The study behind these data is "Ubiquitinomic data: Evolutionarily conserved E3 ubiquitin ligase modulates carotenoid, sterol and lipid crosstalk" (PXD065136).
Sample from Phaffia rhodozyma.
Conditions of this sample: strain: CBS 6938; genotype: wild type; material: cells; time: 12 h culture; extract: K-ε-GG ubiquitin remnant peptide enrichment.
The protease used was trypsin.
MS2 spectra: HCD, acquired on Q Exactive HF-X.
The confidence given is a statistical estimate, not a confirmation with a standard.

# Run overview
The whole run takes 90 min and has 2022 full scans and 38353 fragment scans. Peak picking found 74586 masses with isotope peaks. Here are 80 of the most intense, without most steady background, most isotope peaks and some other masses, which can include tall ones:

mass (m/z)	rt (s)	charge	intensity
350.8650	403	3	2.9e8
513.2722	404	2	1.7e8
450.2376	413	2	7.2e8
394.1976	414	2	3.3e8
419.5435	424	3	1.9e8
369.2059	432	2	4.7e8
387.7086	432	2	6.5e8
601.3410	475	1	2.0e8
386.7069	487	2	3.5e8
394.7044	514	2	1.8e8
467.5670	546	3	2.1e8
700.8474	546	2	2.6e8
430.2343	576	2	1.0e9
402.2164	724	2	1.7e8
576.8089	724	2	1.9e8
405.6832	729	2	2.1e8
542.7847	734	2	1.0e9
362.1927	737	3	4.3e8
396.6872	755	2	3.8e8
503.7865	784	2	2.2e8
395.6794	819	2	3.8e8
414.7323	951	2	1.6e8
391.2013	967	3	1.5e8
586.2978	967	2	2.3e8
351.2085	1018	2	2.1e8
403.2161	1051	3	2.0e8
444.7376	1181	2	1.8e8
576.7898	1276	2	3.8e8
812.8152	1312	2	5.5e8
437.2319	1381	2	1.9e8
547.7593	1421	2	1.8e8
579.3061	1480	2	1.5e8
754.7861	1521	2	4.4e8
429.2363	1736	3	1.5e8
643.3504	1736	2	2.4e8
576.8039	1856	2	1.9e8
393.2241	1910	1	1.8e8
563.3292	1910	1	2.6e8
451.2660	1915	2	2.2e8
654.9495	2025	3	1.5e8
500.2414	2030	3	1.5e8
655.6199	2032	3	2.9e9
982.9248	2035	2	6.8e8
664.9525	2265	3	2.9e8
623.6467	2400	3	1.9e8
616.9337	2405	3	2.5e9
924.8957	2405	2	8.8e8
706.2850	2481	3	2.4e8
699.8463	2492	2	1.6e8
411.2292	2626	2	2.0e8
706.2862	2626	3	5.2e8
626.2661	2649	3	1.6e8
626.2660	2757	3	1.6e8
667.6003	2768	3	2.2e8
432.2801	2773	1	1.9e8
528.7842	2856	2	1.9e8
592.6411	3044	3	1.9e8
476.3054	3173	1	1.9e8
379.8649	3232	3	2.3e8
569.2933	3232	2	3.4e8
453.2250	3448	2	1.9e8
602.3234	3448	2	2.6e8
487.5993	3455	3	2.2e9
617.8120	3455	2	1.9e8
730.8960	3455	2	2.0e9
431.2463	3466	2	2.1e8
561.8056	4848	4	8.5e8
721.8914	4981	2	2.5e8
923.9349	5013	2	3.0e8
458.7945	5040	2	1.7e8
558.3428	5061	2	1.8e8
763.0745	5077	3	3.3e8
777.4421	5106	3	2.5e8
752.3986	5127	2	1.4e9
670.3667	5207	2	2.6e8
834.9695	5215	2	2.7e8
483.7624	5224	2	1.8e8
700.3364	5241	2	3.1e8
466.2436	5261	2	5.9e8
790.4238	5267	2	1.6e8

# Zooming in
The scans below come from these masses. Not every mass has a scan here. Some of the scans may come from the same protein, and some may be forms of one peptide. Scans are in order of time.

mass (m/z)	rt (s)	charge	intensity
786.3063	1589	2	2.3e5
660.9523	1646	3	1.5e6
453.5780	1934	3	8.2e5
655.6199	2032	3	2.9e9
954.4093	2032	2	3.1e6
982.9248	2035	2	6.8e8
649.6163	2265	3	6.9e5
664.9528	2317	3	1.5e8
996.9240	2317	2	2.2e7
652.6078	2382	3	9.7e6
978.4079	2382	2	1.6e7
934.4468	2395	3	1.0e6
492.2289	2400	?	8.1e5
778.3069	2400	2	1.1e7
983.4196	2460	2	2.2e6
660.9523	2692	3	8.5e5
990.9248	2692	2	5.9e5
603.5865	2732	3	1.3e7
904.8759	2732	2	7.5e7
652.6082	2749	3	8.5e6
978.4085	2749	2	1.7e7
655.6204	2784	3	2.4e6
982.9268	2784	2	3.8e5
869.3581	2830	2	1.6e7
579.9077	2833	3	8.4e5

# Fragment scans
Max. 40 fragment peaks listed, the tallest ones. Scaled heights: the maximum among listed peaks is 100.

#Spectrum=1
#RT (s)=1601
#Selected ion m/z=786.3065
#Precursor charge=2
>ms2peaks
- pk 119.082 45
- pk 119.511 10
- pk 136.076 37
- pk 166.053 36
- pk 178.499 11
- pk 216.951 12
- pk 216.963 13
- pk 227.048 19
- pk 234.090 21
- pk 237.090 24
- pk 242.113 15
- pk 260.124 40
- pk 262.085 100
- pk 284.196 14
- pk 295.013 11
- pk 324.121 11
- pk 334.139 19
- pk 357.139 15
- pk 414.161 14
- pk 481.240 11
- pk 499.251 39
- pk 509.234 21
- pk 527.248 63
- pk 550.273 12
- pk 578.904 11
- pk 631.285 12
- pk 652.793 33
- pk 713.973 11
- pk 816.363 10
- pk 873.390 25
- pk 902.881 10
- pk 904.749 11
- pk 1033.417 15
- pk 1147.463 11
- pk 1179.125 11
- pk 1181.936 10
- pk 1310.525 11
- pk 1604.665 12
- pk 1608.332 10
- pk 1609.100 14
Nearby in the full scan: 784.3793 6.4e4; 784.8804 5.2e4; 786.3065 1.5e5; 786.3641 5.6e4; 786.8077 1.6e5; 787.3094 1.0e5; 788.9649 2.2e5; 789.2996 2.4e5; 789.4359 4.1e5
Ions assigned:
  136.076 immonium Y
  166.053 y1
  234.090 a2
  237.090 y2
  260.124 y3-CH4SO
  262.085 b2
  324.121 y3
  631.285 y6
  816.363 y8
  873.390 y9
  1033.417 y10
  1147.463 y11
  1310.525 y12
Call: TC(+57.02)YNC(+57.02)GGQGHISAM(+15.99), probability 0.99

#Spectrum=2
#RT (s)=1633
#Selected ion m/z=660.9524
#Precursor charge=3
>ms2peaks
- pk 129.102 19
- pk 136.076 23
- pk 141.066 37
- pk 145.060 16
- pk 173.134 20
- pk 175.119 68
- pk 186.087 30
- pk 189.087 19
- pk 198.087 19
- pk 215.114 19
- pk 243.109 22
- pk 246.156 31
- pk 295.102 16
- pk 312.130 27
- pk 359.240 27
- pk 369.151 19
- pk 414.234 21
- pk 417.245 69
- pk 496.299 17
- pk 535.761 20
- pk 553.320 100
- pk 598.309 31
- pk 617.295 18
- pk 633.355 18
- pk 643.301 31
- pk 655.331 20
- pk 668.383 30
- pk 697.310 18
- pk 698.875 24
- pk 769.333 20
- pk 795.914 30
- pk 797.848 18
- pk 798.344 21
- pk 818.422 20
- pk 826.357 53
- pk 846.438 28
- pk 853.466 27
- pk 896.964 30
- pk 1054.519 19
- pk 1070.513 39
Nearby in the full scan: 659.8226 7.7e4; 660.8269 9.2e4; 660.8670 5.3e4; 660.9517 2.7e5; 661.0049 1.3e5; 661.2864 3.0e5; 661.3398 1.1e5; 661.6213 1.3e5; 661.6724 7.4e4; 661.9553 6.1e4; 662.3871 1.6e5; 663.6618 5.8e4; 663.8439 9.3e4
Ions assigned: no ion series assigned
Call: no reliable match

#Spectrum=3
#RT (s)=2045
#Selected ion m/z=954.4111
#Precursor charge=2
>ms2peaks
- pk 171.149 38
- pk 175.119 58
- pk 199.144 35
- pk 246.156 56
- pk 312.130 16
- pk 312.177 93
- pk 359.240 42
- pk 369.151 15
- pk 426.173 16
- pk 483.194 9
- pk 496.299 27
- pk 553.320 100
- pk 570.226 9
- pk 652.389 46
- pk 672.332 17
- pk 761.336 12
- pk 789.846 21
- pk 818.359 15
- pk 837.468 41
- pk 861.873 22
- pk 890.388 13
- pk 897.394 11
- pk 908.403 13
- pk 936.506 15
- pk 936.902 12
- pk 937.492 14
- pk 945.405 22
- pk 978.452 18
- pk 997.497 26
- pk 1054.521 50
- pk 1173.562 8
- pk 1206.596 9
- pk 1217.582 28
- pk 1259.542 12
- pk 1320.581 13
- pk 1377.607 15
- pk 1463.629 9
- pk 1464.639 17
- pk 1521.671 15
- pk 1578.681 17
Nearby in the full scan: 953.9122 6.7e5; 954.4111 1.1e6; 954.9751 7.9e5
Ions assigned:
  175.119 y1
  246.156 y2
  312.130 b5-H2O
  359.240 y3
  369.151 b6-H2O
  426.173 b7-H2O
  496.299 y4
  553.320 y5
  652.389 y6
  761.336 y14++
  789.846 y15++
  818.359 y16++
  837.468 y8
  861.873 y17++
  890.388 y18++
  945.405 prec-H2O++
  997.497 y9
  1054.521 y10
  1217.582 y11
  1377.607 y12
  1464.639 y13
  1521.671 y14
  1578.681 y15
Call: GAGSGGGSC(+57.02)YGC(+57.02)GQVGHLAR, probability 0.90

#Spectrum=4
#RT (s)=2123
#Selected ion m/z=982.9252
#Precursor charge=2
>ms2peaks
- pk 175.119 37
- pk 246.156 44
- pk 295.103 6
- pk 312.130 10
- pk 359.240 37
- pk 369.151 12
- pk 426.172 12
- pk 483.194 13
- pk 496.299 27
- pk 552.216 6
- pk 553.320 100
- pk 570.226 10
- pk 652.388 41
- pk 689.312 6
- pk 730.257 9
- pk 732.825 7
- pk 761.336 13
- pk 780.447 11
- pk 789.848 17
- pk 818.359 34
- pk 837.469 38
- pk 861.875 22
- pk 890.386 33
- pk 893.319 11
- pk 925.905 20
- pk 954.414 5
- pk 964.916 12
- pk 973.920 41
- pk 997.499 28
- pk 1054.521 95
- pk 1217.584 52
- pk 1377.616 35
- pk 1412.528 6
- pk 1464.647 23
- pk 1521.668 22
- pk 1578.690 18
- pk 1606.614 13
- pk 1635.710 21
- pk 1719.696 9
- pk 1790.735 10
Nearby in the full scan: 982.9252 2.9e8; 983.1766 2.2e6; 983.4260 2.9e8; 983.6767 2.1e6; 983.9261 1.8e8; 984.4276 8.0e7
Compared with scan 3, this peptide measures about 57.03 Da heavier. Shared peaks include that scan's y13, y14, y14++, y15, y15++, y16++, y17++ and y18++.
Ions assigned:
  175.119 y1
  246.156 y2
  312.130 b5-H2O
  359.240 y3
  369.151 b6-H2O
  426.172 b7-H2O
  483.194 b8-H2O
  496.299 y4
  553.320 y5
  570.226 b9-H2O
  652.388 y6
  689.312 y12++
  730.257 b10-H2O
  732.825 y13++
  761.336 y14++
  780.447 y7
  789.848 y15++
  818.359 y16++
  837.469 y8
  861.875 y17++
  890.386 y18++
  893.319 b11-H2O
  925.905 y19++
  954.414 y20++
  973.920 prec-H2O++
  997.499 y9
  1054.521 y10
  1217.584 y11
  1377.616 y12
  1412.528 b16
  1464.647 y13
  1521.668 y14
  1578.690 y15
  1606.614 b18
  1635.710 y16
  1719.696 b19
  1790.735 b20
Call: GGAGSGGGSC(+57.02)YGC(+57.02)GQVGHLAR, probability 0.99

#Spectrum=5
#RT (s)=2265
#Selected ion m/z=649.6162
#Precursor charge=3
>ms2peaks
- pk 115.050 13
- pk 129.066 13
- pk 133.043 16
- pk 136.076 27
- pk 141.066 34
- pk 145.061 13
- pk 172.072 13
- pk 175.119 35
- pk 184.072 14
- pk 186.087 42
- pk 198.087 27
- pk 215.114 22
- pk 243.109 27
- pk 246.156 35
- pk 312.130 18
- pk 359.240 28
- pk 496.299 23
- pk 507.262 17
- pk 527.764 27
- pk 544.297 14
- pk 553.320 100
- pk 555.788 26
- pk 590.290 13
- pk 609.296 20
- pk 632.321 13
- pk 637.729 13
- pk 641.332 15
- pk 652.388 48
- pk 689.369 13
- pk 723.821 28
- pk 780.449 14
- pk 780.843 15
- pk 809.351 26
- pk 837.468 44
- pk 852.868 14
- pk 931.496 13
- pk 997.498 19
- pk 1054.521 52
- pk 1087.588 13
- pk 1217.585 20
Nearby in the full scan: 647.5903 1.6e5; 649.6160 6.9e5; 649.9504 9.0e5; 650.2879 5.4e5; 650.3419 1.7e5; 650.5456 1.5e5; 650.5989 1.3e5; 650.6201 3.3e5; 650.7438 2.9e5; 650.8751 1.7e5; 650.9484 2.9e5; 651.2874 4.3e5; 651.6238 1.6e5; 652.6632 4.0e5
Relative to scan 4, this peptide measures about 18.01 Da lighter. Shared peaks include that scan's y4, y5, y6, y7, y8, y9, y10 and y11. Shifted by that mass, divided by the ion's charge: that scan's y13++ to 723.821, y15++ to 780.843, y16++ to 809.351, y17++ to 852.868.
Ions assigned:
  115.050 b2
  129.066 int(GA)
  133.043 immonium C(cam)
  136.076 immonium Y
  145.061 int(GS)
  172.072 int(GGG)
  175.119 y1
  184.072 int(GGS(-18.01))
  186.087 b3
  215.114 a4
  243.109 b4
  246.156 y2
  312.130 b5-H2O
  359.240 y3
  496.299 y4
  527.764 y10++
  553.320 y5
  609.296 y11++
  652.388 y6
  723.821 y13++
  780.449 y7
  780.843 y15++
  809.351 y16++
  837.468 y8
  852.868 y17++
  997.498 y9
  1054.521 y10
  1217.585 y11
Call: GGAGSGGGS(-18.01)C(+57.02)YGC(+57.02)GQVGHLAR, probability 0.90

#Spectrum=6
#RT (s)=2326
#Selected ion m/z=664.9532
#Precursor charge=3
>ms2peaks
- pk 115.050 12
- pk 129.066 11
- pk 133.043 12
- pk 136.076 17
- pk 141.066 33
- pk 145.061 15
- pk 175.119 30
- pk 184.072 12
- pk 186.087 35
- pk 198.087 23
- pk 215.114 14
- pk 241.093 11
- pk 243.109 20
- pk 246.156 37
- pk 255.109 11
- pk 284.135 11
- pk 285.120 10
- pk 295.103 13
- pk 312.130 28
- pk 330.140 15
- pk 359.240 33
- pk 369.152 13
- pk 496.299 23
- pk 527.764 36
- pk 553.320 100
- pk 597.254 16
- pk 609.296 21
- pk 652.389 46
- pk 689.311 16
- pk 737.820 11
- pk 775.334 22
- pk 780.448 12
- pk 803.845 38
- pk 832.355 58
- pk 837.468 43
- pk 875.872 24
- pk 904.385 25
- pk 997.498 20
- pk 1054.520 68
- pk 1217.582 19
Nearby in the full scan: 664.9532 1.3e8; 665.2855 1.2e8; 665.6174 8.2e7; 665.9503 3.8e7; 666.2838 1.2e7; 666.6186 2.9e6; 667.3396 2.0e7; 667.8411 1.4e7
Compared with scan 4, the neutral mass is about 28.00 Da heavier. The peaks in common include that scan's y5, y6, y7, y8, y9, y10, y11 and y12++. Moved by the same mass, divided by the ion's charge: that scan's y14++ to 775.334, y15++ to 803.845, y16++ to 832.355, y17++ to 875.872, y18++ to 904.385.
Ions assigned:
  115.050 b2
  129.066 int(GA)
  133.043 immonium C(cam)
  136.076 immonium Y
  145.061 int(GS)
  175.119 y1
  186.087 b3
  215.114 a4
  243.109 b4
  246.156 y2
  312.130 b5-H2O
  330.140 b5
  359.240 y3
  369.152 b6-H2O
  496.299 y4
  527.764 y10++
  553.320 y5
  609.296 y11++
  652.389 y6
  689.311 y12++
  737.820 y13-H2O++
  775.334 y14++
  780.448 y7
  803.845 y15++
  832.355 y16++
  837.468 y8
  875.872 y17++
  904.385 y18++
  997.498 y9
  1054.520 y10
  1217.582 y11
Call: GGAGSGGGS(+27.99)C(+57.02)YGC(+57.02)GQVGHLAR, probability 0.90

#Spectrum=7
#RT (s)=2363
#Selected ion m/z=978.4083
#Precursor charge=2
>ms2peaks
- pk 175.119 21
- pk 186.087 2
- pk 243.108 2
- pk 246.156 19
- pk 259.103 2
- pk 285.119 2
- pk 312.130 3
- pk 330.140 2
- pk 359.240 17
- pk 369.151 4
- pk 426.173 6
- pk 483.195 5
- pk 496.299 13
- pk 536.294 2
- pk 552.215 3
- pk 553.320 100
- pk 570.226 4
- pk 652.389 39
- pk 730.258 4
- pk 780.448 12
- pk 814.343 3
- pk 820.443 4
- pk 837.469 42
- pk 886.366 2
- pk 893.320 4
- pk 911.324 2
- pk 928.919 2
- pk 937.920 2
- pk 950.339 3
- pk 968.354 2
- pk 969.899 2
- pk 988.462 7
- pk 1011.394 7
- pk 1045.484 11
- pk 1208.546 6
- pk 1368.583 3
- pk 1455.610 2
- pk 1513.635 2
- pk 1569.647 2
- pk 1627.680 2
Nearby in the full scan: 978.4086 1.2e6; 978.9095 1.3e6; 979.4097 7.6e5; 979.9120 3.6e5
Against scan 4, the neutral mass is about 9.03 Da lighter. Shared peaks include that scan's y1, y2, y3, y4, y5, y6, y7 and y8. Shifted by that mass: that scan's y9 to 988.462, y10 to 1045.484, y11 to 1208.546, y12 to 1368.583, y13 to 1455.610.
Ions assigned:
  175.119 y1
  186.087 b3
  243.108 b4
  246.156 y2
  259.103 int(GSGG)
  312.130 b5-H2O
  330.140 b5
  359.240 y3
  369.151 b6-H2O
  426.173 b7-H2O
  483.195 b8-H2O
  496.299 y4
  536.294 y5-NH3
  553.320 y5
  570.226 b9-H2O
  652.389 y6
  730.258 b10-H2O
  780.448 y7
  820.443 y8-NH3
  837.469 y8
  893.320 b11-H2O
  911.324 b11
  950.339 b12-H2O
  968.354 b12
  969.899 prec-NH3++
  988.462 y9
  1045.484 y10
  1208.546 y11
  1368.583 y12
  1455.610 y13
  1569.647 y15
Call: GGAGSGGGSC(+57.02)YGC(+47.98)GQVGHLAR, probability 0.90

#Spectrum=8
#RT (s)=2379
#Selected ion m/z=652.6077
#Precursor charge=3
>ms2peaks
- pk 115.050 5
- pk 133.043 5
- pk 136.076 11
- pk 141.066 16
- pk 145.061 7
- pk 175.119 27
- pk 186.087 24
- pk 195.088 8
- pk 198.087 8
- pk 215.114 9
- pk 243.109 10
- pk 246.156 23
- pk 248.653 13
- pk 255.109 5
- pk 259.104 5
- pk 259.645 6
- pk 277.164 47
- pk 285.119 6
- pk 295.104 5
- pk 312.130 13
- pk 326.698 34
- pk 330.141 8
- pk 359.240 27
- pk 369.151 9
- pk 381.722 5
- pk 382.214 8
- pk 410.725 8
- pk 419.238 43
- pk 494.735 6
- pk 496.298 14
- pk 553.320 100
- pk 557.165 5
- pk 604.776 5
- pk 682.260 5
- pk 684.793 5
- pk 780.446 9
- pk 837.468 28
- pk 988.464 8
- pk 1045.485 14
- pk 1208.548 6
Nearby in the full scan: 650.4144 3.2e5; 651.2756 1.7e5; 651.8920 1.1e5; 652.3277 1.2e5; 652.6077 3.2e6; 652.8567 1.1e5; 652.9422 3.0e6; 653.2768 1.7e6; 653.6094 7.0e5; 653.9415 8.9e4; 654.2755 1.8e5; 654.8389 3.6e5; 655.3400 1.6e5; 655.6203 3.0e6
Same neutral mass as scan 7, at another charge and at about the same time. Recurring here: that scan's y3, y4, y5, y7, y8, y9, y10 and y11.
Ions assigned:
  115.050 b2
  133.043 immonium C(cam)
  136.076 immonium Y
  145.061 int(GS)
  175.119 y1
  186.087 b3
  195.088 int(GH)
  215.114 a4
  243.109 b4
  246.156 y2
  248.653 y4++
  259.104 int(GSGG)
  277.164 y5++
  312.130 b5-H2O
  326.698 y6++
  330.141 b5
  359.240 y3
  369.151 b6-H2O
  382.214 y7-NH3++
  410.725 y8-NH3++
  419.238 y8++
  494.735 y9++
  496.298 y4
  553.320 y5
  604.776 y11++
  684.793 y12++
  780.446 y7
  837.468 y8
  988.464 y9
  1045.485 y10
  1208.548 y11
Call: GGAGSGGGSC(+57.02)YGC(+47.98)GQVGHLAR, probability 0.90

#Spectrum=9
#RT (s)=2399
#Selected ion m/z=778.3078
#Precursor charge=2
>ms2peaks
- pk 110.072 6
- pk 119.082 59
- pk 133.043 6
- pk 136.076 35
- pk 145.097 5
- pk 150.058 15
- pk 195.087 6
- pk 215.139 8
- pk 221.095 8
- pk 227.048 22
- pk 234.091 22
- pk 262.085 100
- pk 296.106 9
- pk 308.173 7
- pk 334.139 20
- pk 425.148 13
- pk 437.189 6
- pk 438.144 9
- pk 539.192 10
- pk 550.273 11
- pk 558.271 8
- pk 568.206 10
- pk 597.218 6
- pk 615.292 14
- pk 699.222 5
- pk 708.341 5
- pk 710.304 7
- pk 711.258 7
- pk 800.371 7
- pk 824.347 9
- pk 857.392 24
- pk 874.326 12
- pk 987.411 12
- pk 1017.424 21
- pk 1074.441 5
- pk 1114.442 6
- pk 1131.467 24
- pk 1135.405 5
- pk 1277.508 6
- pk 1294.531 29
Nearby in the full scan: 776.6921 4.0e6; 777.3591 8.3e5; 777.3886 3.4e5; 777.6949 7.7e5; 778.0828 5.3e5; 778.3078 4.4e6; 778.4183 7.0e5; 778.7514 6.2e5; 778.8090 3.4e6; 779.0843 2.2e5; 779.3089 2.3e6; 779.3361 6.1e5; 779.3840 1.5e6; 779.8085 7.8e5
Compared with scan 1, this peptide measures about 16.00 Da lighter. Recurring here: that scan's b2. Shifted by that mass: scan 1's y1 to 150.058, y2 to 221.095, y6 to 615.292, y8 to 800.371, y9 to 857.392.
Ions assigned:
  110.072 immonium H
  133.043 immonium C(cam)
  136.076 immonium Y
  150.058 y1
  195.087 int(GH)
  221.095 y2
  234.091 a2
  262.085 b2
  308.173 int(GHI)
  425.148 b3
  438.144 int(C(+57.02)YN)
  539.192 b4
  558.271 y5
  568.206 b10++
  615.292 y6
  699.222 b5
  800.371 y8
  857.392 y9
  1017.424 y10
  1114.442 y11-NH3
  1131.467 y11
  1135.405 b10
  1277.508 y12-NH3
  1294.531 y12
Call: TC(+57.02)YNC(+57.02)GGQGHISAM, probability 0.99

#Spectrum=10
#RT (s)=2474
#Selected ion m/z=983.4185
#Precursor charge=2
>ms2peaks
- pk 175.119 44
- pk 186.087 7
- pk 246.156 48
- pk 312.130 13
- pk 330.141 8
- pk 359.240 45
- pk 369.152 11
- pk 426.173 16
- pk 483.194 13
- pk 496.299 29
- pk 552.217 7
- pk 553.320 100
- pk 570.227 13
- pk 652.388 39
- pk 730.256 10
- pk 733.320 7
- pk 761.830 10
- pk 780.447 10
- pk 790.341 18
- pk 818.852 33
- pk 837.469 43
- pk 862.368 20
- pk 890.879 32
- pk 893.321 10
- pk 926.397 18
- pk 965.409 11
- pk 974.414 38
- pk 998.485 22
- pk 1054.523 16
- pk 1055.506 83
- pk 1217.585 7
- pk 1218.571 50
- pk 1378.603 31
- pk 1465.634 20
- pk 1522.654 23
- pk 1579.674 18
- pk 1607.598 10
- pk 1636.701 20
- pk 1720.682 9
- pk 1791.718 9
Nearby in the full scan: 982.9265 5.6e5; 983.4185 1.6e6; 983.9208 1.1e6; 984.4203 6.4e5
Compared with scan 4, this peptide measures about 0.99 Da heavier. The peaks in common include scan 4's y1, y2, y3, y4, y5 and y6. Moved by the same mass: scan 4's b18 to 1607.598, b19 to 1720.682, b20 to 1791.718, y9 to 998.485, y10 to 1055.506.
Ions assigned:
  175.119 y1
  186.087 b3
  246.156 y2
  312.130 b5-H2O
  330.141 b5
  359.240 y3
  369.152 b6-H2O
  426.173 b7-H2O
  483.194 b8-H2O
  496.299 y4
  553.320 y5
  570.227 b9-H2O
  652.388 y6
  730.256 b10-H2O
  733.320 y13++
  761.830 y14++
  790.341 y15++
  818.852 y16++
  862.368 y17++
  890.879 y18++
  893.321 b11-H2O
  926.397 y19++
  974.414 prec-H2O++
  998.485 y9
  1055.506 y10
  1218.571 y11
  1378.603 y12
  1465.634 y13
  1522.654 y14
  1579.674 y15
  1607.598 b18
  1636.701 y16
  1720.682 b19
  1791.718 b20
Call: GGAGSGGGSC(+57.02)YGC(+57.02)GQ(+0.98)VGHLAR, probability 0.65

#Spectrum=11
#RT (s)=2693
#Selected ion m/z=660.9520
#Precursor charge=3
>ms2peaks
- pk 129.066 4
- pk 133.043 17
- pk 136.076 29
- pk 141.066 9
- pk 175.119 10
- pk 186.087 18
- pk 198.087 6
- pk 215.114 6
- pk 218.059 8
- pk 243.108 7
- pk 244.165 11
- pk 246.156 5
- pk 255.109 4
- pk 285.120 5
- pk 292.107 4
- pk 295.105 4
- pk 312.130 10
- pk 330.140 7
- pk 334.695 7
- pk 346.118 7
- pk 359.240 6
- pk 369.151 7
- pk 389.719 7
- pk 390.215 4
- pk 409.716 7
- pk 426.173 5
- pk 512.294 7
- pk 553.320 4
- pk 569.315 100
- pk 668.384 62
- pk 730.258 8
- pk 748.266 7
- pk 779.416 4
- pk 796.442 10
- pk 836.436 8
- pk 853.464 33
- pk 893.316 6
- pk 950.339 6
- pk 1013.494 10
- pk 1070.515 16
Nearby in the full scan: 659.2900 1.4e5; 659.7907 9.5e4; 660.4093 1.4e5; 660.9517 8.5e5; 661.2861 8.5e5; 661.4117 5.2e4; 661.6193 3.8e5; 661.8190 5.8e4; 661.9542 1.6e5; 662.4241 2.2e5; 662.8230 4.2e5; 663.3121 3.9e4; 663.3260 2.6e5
Compared with scan 4, this peptide measures about 16.00 Da heavier. Recurring here: scan 4's y1, y2 and y3. Shifted by that mass: scan 4's y4 to 512.294, y5 to 569.315, y6 to 668.384, y7 to 796.442, y8 to 853.464.
Ions assigned:
  129.066 int(GA)
  133.043 immonium C(cam)
  136.076 immonium Y
  175.119 y1
  186.087 b3
  215.114 a4
  218.059 int(GC(+57.02))
  243.108 b4
  246.156 y2
  312.130 b5-H2O
  330.140 b5
  334.695 y6++
  346.118 int(C(+57.02)GQ)
  359.240 y3
  369.151 b6-H2O
  390.215 y7-NH3++
  426.173 b7-H2O
  512.294 y4
  569.315 y5
  668.384 y6
  730.258 b10-H2O
  748.266 b10
  779.416 y7-NH3
  796.442 y7
  836.436 y8-NH3
  853.464 y8
  893.316 b11-H2O
  950.339 b12-H2O
  1013.494 y9
  1070.515 y10
Call: GGAGSGGGSC(+57.02)YGC(+57.02)GQVGH(+15.99)LAR, probability 0.90

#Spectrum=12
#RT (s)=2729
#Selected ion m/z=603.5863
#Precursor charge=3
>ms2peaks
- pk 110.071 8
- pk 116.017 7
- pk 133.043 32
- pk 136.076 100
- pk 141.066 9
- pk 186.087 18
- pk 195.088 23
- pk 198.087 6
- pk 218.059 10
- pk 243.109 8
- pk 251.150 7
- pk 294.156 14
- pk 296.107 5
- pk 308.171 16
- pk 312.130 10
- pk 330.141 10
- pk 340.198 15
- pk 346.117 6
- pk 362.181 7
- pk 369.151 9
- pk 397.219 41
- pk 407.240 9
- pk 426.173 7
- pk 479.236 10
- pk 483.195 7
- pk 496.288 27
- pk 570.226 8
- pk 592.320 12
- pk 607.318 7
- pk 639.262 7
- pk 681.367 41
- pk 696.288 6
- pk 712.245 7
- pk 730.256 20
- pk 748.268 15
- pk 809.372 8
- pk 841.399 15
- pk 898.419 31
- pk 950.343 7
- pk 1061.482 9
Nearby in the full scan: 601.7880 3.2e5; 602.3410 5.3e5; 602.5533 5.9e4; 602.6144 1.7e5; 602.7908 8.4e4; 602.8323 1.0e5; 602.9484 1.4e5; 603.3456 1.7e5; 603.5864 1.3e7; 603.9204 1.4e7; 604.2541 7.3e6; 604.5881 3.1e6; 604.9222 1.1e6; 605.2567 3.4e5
Against scan 4, this peptide measures about 156.10 Da lighter. Moved by the same mass: scan 4's y4 to 340.198 (y3 here), y5 to 397.219 (y4 here), y6 to 496.288 (y5 here), y8 to 681.367 (y7 here), y9 to 841.399 (y8 here).
Ions assigned:
  110.071 immonium H
  133.043 immonium C(cam)
  136.076 immonium Y
  186.087 b3
  195.088 int(GH)
  218.059 int(GC(+57.02))
  243.109 b4
  251.150 int(HL)
  294.156 int(VGH)
  308.171 int(GHL)
  312.130 b5-H2O
  330.141 b5
  340.198 y3
  346.117 int(C(+57.02)GQ)
  369.151 b6-H2O
  397.219 y4
  407.240 int(VGHL)
  426.173 b7-H2O
  483.195 b8-H2O
  496.288 y5
  570.226 b9-H2O
  607.318 y6-NH3
  681.367 y7
  730.256 b10-H2O
  748.268 b10
  841.399 y8
  898.419 y9
  950.343 b12-H2O
  1061.482 y10
Call: GGAGSGGGSC(+57.02)YGC(+57.02)GQVGHLA, probability 0.99

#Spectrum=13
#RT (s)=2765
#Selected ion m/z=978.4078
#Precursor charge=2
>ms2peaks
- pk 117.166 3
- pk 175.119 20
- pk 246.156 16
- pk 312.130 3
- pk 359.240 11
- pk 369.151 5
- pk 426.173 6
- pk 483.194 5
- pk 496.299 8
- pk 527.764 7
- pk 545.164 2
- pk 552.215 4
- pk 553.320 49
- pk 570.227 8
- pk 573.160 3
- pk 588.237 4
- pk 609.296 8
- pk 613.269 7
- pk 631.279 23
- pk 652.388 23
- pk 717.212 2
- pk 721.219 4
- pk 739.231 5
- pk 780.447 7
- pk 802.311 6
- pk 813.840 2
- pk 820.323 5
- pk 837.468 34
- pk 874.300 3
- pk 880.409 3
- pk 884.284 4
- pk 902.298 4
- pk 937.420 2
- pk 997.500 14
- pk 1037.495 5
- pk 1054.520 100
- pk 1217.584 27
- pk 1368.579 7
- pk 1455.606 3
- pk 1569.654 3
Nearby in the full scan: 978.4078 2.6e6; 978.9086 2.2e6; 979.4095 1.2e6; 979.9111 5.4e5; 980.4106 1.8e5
Same neutral mass as scan 8, at another charge, but 6 min later. A modification may sit on another residue here, which would move the fragments between the two sites. Recurring here: that scan's y1, y2, y3, y4, y5, y7 and y8.
Ions assigned:
  175.119 y1
  246.156 y2
  312.130 b5-H2O
  359.240 y3
  369.151 b6-H2O
  426.173 b7-H2O
  483.194 b8-H2O
  496.299 y4
  527.764 y10++
  553.320 y5
  570.227 b9-H2O
  588.237 b9
  609.296 y11++
  652.388 y6
  721.219 b10-H2O
  739.231 b10
  780.447 y7
  813.840 y16++
  837.468 y8
  874.300 a11
  884.284 b11-H2O
  902.298 b11
  997.500 y9
  1037.495 y10-NH3
  1054.520 y10
  1217.584 y11
  1368.579 y12
  1455.606 y13
  1569.654 y15
Call: GGAGSGGGSC(+47.98)YGC(+57.02)GQVGHLAR, probability 0.90

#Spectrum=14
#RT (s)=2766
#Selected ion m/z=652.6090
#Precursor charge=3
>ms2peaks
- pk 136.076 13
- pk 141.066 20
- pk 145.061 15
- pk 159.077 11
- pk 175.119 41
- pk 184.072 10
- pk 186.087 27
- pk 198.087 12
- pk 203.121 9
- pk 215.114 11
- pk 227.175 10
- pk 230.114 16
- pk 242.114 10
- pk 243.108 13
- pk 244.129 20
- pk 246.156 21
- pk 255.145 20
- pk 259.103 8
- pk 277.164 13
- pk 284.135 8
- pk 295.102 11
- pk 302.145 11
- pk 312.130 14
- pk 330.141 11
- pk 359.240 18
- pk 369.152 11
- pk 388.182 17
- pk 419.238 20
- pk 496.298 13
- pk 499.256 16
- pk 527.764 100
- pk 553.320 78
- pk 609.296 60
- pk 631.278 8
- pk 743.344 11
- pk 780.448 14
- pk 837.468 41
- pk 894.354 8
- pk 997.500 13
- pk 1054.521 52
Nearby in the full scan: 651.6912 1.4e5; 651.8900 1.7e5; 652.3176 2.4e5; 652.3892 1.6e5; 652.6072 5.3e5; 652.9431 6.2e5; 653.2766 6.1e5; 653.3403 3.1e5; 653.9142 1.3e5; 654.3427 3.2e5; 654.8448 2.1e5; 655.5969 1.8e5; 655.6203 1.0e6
Same neutral mass as scan 7, in a different charge state, but 7 min later. A modification may sit on another residue here, which would move the fragments between the two sites. The peaks in common include that scan's b5, y1, y2, y3, y4, y5, y7 and y8.
Ions assigned:
  136.076 immonium Y
  145.061 int(GS)
  175.119 y1
  186.087 b3
  215.114 a4
  243.108 b4
  246.156 y2
  259.103 int(GSGG)
  277.164 y5++
  302.145 a5
  312.130 b5-H2O
  330.141 b5
  359.240 y3
  369.152 b6-H2O
  419.238 y8++
  496.298 y4
  499.256 y9++
  527.764 y10++
  553.320 y5
  609.296 y11++
  780.448 y7
  837.468 y8
  997.500 y9
  1054.521 y10
Call: GGAGSGGGSC(+47.98)YGC(+57.02)GQVGHLAR, probability 0.85

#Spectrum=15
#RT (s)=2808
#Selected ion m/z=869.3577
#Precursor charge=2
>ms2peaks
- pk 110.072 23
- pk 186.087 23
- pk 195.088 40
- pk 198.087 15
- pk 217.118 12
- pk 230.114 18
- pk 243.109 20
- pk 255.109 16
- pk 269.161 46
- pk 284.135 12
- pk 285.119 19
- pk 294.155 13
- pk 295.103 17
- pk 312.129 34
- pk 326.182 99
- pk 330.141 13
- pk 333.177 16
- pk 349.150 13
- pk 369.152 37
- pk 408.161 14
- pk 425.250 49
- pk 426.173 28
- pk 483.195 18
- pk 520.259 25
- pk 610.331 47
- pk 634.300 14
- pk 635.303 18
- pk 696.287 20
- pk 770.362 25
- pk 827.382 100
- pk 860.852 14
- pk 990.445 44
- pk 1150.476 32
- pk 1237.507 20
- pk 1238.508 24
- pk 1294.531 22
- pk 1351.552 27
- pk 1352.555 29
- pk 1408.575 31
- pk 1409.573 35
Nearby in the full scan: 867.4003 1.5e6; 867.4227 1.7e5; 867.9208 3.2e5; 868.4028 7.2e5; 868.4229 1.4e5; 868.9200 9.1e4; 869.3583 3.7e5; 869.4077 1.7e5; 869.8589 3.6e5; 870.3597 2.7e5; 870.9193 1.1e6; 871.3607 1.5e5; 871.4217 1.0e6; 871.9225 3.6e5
Relative to scan 12, this peptide measures about 71.04 Da lighter. The peaks in common include scan 12's b3, b4 and b5. Shifted by that mass: scan 12's y3 to 269.161 (y2 here), y4 to 326.182 (y3 here), y5 to 425.250 (y4 here), y7 to 610.331 (y6 here), y8 to 770.362 (y7 here).
Ions assigned:
  110.072 immonium H
  186.087 b3
  195.088 int(GH)
  243.109 b4
  269.161 y2
  294.155 int(VGH)
  312.129 b5-H2O
  326.182 y3
  330.141 b5
  369.152 b6-H2O
  425.250 y4
  426.173 b7-H2O
  483.195 b8-H2O
  610.331 y6
  770.362 y7
  827.382 y8
  990.445 y9
  1150.476 y10
  1237.507 y11
  1238.508 y11 isotope
  1294.531 y12
  1351.552 y13
  1352.555 y13 isotope
  1408.575 y14
  1409.573 y14 isotope
Call: GGAGSGGGSC(+57.02)YGC(+57.02)GQVGHL, probability 0.99

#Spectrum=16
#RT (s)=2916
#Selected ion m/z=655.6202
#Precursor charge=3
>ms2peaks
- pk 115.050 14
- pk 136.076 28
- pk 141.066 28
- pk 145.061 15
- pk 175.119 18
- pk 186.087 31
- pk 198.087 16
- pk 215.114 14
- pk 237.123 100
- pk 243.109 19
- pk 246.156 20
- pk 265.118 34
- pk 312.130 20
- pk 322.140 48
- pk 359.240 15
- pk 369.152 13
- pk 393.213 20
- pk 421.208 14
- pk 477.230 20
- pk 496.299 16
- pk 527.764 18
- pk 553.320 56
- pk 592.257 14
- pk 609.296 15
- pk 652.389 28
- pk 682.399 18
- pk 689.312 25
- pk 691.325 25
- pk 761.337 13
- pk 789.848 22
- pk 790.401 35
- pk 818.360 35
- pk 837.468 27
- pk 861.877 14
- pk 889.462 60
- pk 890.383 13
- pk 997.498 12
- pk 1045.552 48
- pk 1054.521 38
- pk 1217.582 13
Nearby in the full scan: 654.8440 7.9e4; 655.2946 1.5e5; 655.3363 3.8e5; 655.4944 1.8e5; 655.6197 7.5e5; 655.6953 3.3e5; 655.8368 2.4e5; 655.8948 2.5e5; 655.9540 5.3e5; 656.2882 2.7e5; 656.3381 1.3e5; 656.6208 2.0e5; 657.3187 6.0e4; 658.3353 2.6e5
The same neutral mass as scan 4, in a different charge state, but 13 min later. Recurring here: that scan's y10, y11, y12++, y14++, y15++, y16++, y17++ and y18++.
Ions assigned:
  115.050 b2
  136.076 immonium Y
  145.061 int(GS)
  175.119 y1
  186.087 b3
  215.114 a4
  243.109 b4
  246.156 y2
  312.130 b5-H2O
  359.240 y3
  369.152 b6-H2O
  496.299 y4
  527.764 y10++
  553.320 y5
  609.296 y11++
  652.389 y6
  689.312 y12++
  761.337 y14++
  789.848 y15++
  818.360 y16++
  837.468 y8
  861.877 y17++
  890.383 y18++
  997.498 y9
  1054.521 y10
  1217.582 y11
Call: GGAGSGGGSC(+57.02)YGC(+57.02)GQVGHLAR, probability 0.99

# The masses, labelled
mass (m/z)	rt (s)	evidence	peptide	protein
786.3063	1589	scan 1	TC(+57.02)YNC(+57.02)GGQGHISAM(+15.99)	Zinc knuckle domain protein (A0A0F7SHP6)
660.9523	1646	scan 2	unknown	-
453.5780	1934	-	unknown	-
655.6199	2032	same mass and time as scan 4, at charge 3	GGAGSGGGSC(+57.02)YGC(+57.02)GQVGHLAR	Zinc knuckle domain protein (A0A0F7SHP6)
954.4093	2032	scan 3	GAGSGGGSC(+57.02)YGC(+57.02)GQVGHLAR	Zinc knuckle domain protein (A0A0F7SHP6)
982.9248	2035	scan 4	GGAGSGGGSC(+57.02)YGC(+57.02)GQVGHLAR	Zinc knuckle domain protein (A0A0F7SHP6)
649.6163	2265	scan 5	GGAGSGGGS(-18.01)C(+57.02)YGC(+57.02)GQVGHLAR	Zinc knuckle domain protein (A0A0F7SHP6)
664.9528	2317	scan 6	GGAGSGGGS(+27.99)C(+57.02)YGC(+57.02)GQVGHLAR	Zinc knuckle domain protein (A0A0F7SHP6)
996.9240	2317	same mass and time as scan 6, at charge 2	GGAGSGGGS(+27.99)C(+57.02)YGC(+57.02)GQVGHLAR	Zinc knuckle domain protein (A0A0F7SHP6)
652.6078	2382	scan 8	GGAGSGGGSC(+57.02)YGC(+47.98)GQVGHLAR	Zinc knuckle domain protein (A0A0F7SHP6)
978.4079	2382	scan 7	GGAGSGGGSC(+57.02)YGC(+47.98)GQVGHLAR	Zinc knuckle domain protein (A0A0F7SHP6)
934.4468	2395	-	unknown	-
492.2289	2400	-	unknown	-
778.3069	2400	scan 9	TC(+57.02)YNC(+57.02)GGQGHISAM	Zinc knuckle domain protein (A0A0F7SHP6)
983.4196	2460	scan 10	GGAGSGGGSC(+57.02)YGC(+57.02)GQ(+0.98)VGHLAR (uncertain)	Zinc knuckle domain protein (A0A0F7SHP6), if the peptide is right
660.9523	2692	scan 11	GGAGSGGGSC(+57.02)YGC(+57.02)GQVGH(+15.99)LAR	Zinc knuckle domain protein (A0A0F7SHP6)
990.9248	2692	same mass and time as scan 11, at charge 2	GGAGSGGGSC(+57.02)YGC(+57.02)GQVGH(+15.99)LAR	Zinc knuckle domain protein (A0A0F7SHP6)
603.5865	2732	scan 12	GGAGSGGGSC(+57.02)YGC(+57.02)GQVGHLA	Zinc knuckle domain protein (A0A0F7SHP6)
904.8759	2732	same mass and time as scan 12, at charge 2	GGAGSGGGSC(+57.02)YGC(+57.02)GQVGHLA	Zinc knuckle domain protein (A0A0F7SHP6)
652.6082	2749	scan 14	GGAGSGGGSC(+47.98)YGC(+57.02)GQVGHLAR	Zinc knuckle domain protein (A0A0F7SHP6)
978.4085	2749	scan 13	GGAGSGGGSC(+47.98)YGC(+57.02)GQVGHLAR	Zinc knuckle domain protein (A0A0F7SHP6)
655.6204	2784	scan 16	GGAGSGGGSC(+57.02)YGC(+57.02)GQVGHLAR	Zinc knuckle domain protein (A0A0F7SHP6)
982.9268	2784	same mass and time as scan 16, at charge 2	GGAGSGGGSC(+57.02)YGC(+57.02)GQVGHLAR	Zinc knuckle domain protein (A0A0F7SHP6)
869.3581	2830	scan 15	GGAGSGGGSC(+57.02)YGC(+57.02)GQVGHL	Zinc knuckle domain protein (A0A0F7SHP6)
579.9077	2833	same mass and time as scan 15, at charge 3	GGAGSGGGSC(+57.02)YGC(+57.02)GQVGHL	Zinc knuckle domain protein (A0A0F7SHP6)

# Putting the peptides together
- Scans 1, 3, 4, 5, 6, 7, 8, 9, 11, 12, 13, 14, 15 and 16: 5 peptides of Zinc knuckle domain protein (A0A0F7SHP6, Phaffia rhodozyma). These scans cover residues 107-120 and 132-152 of its 187 residues. Scan 10 may belong here too.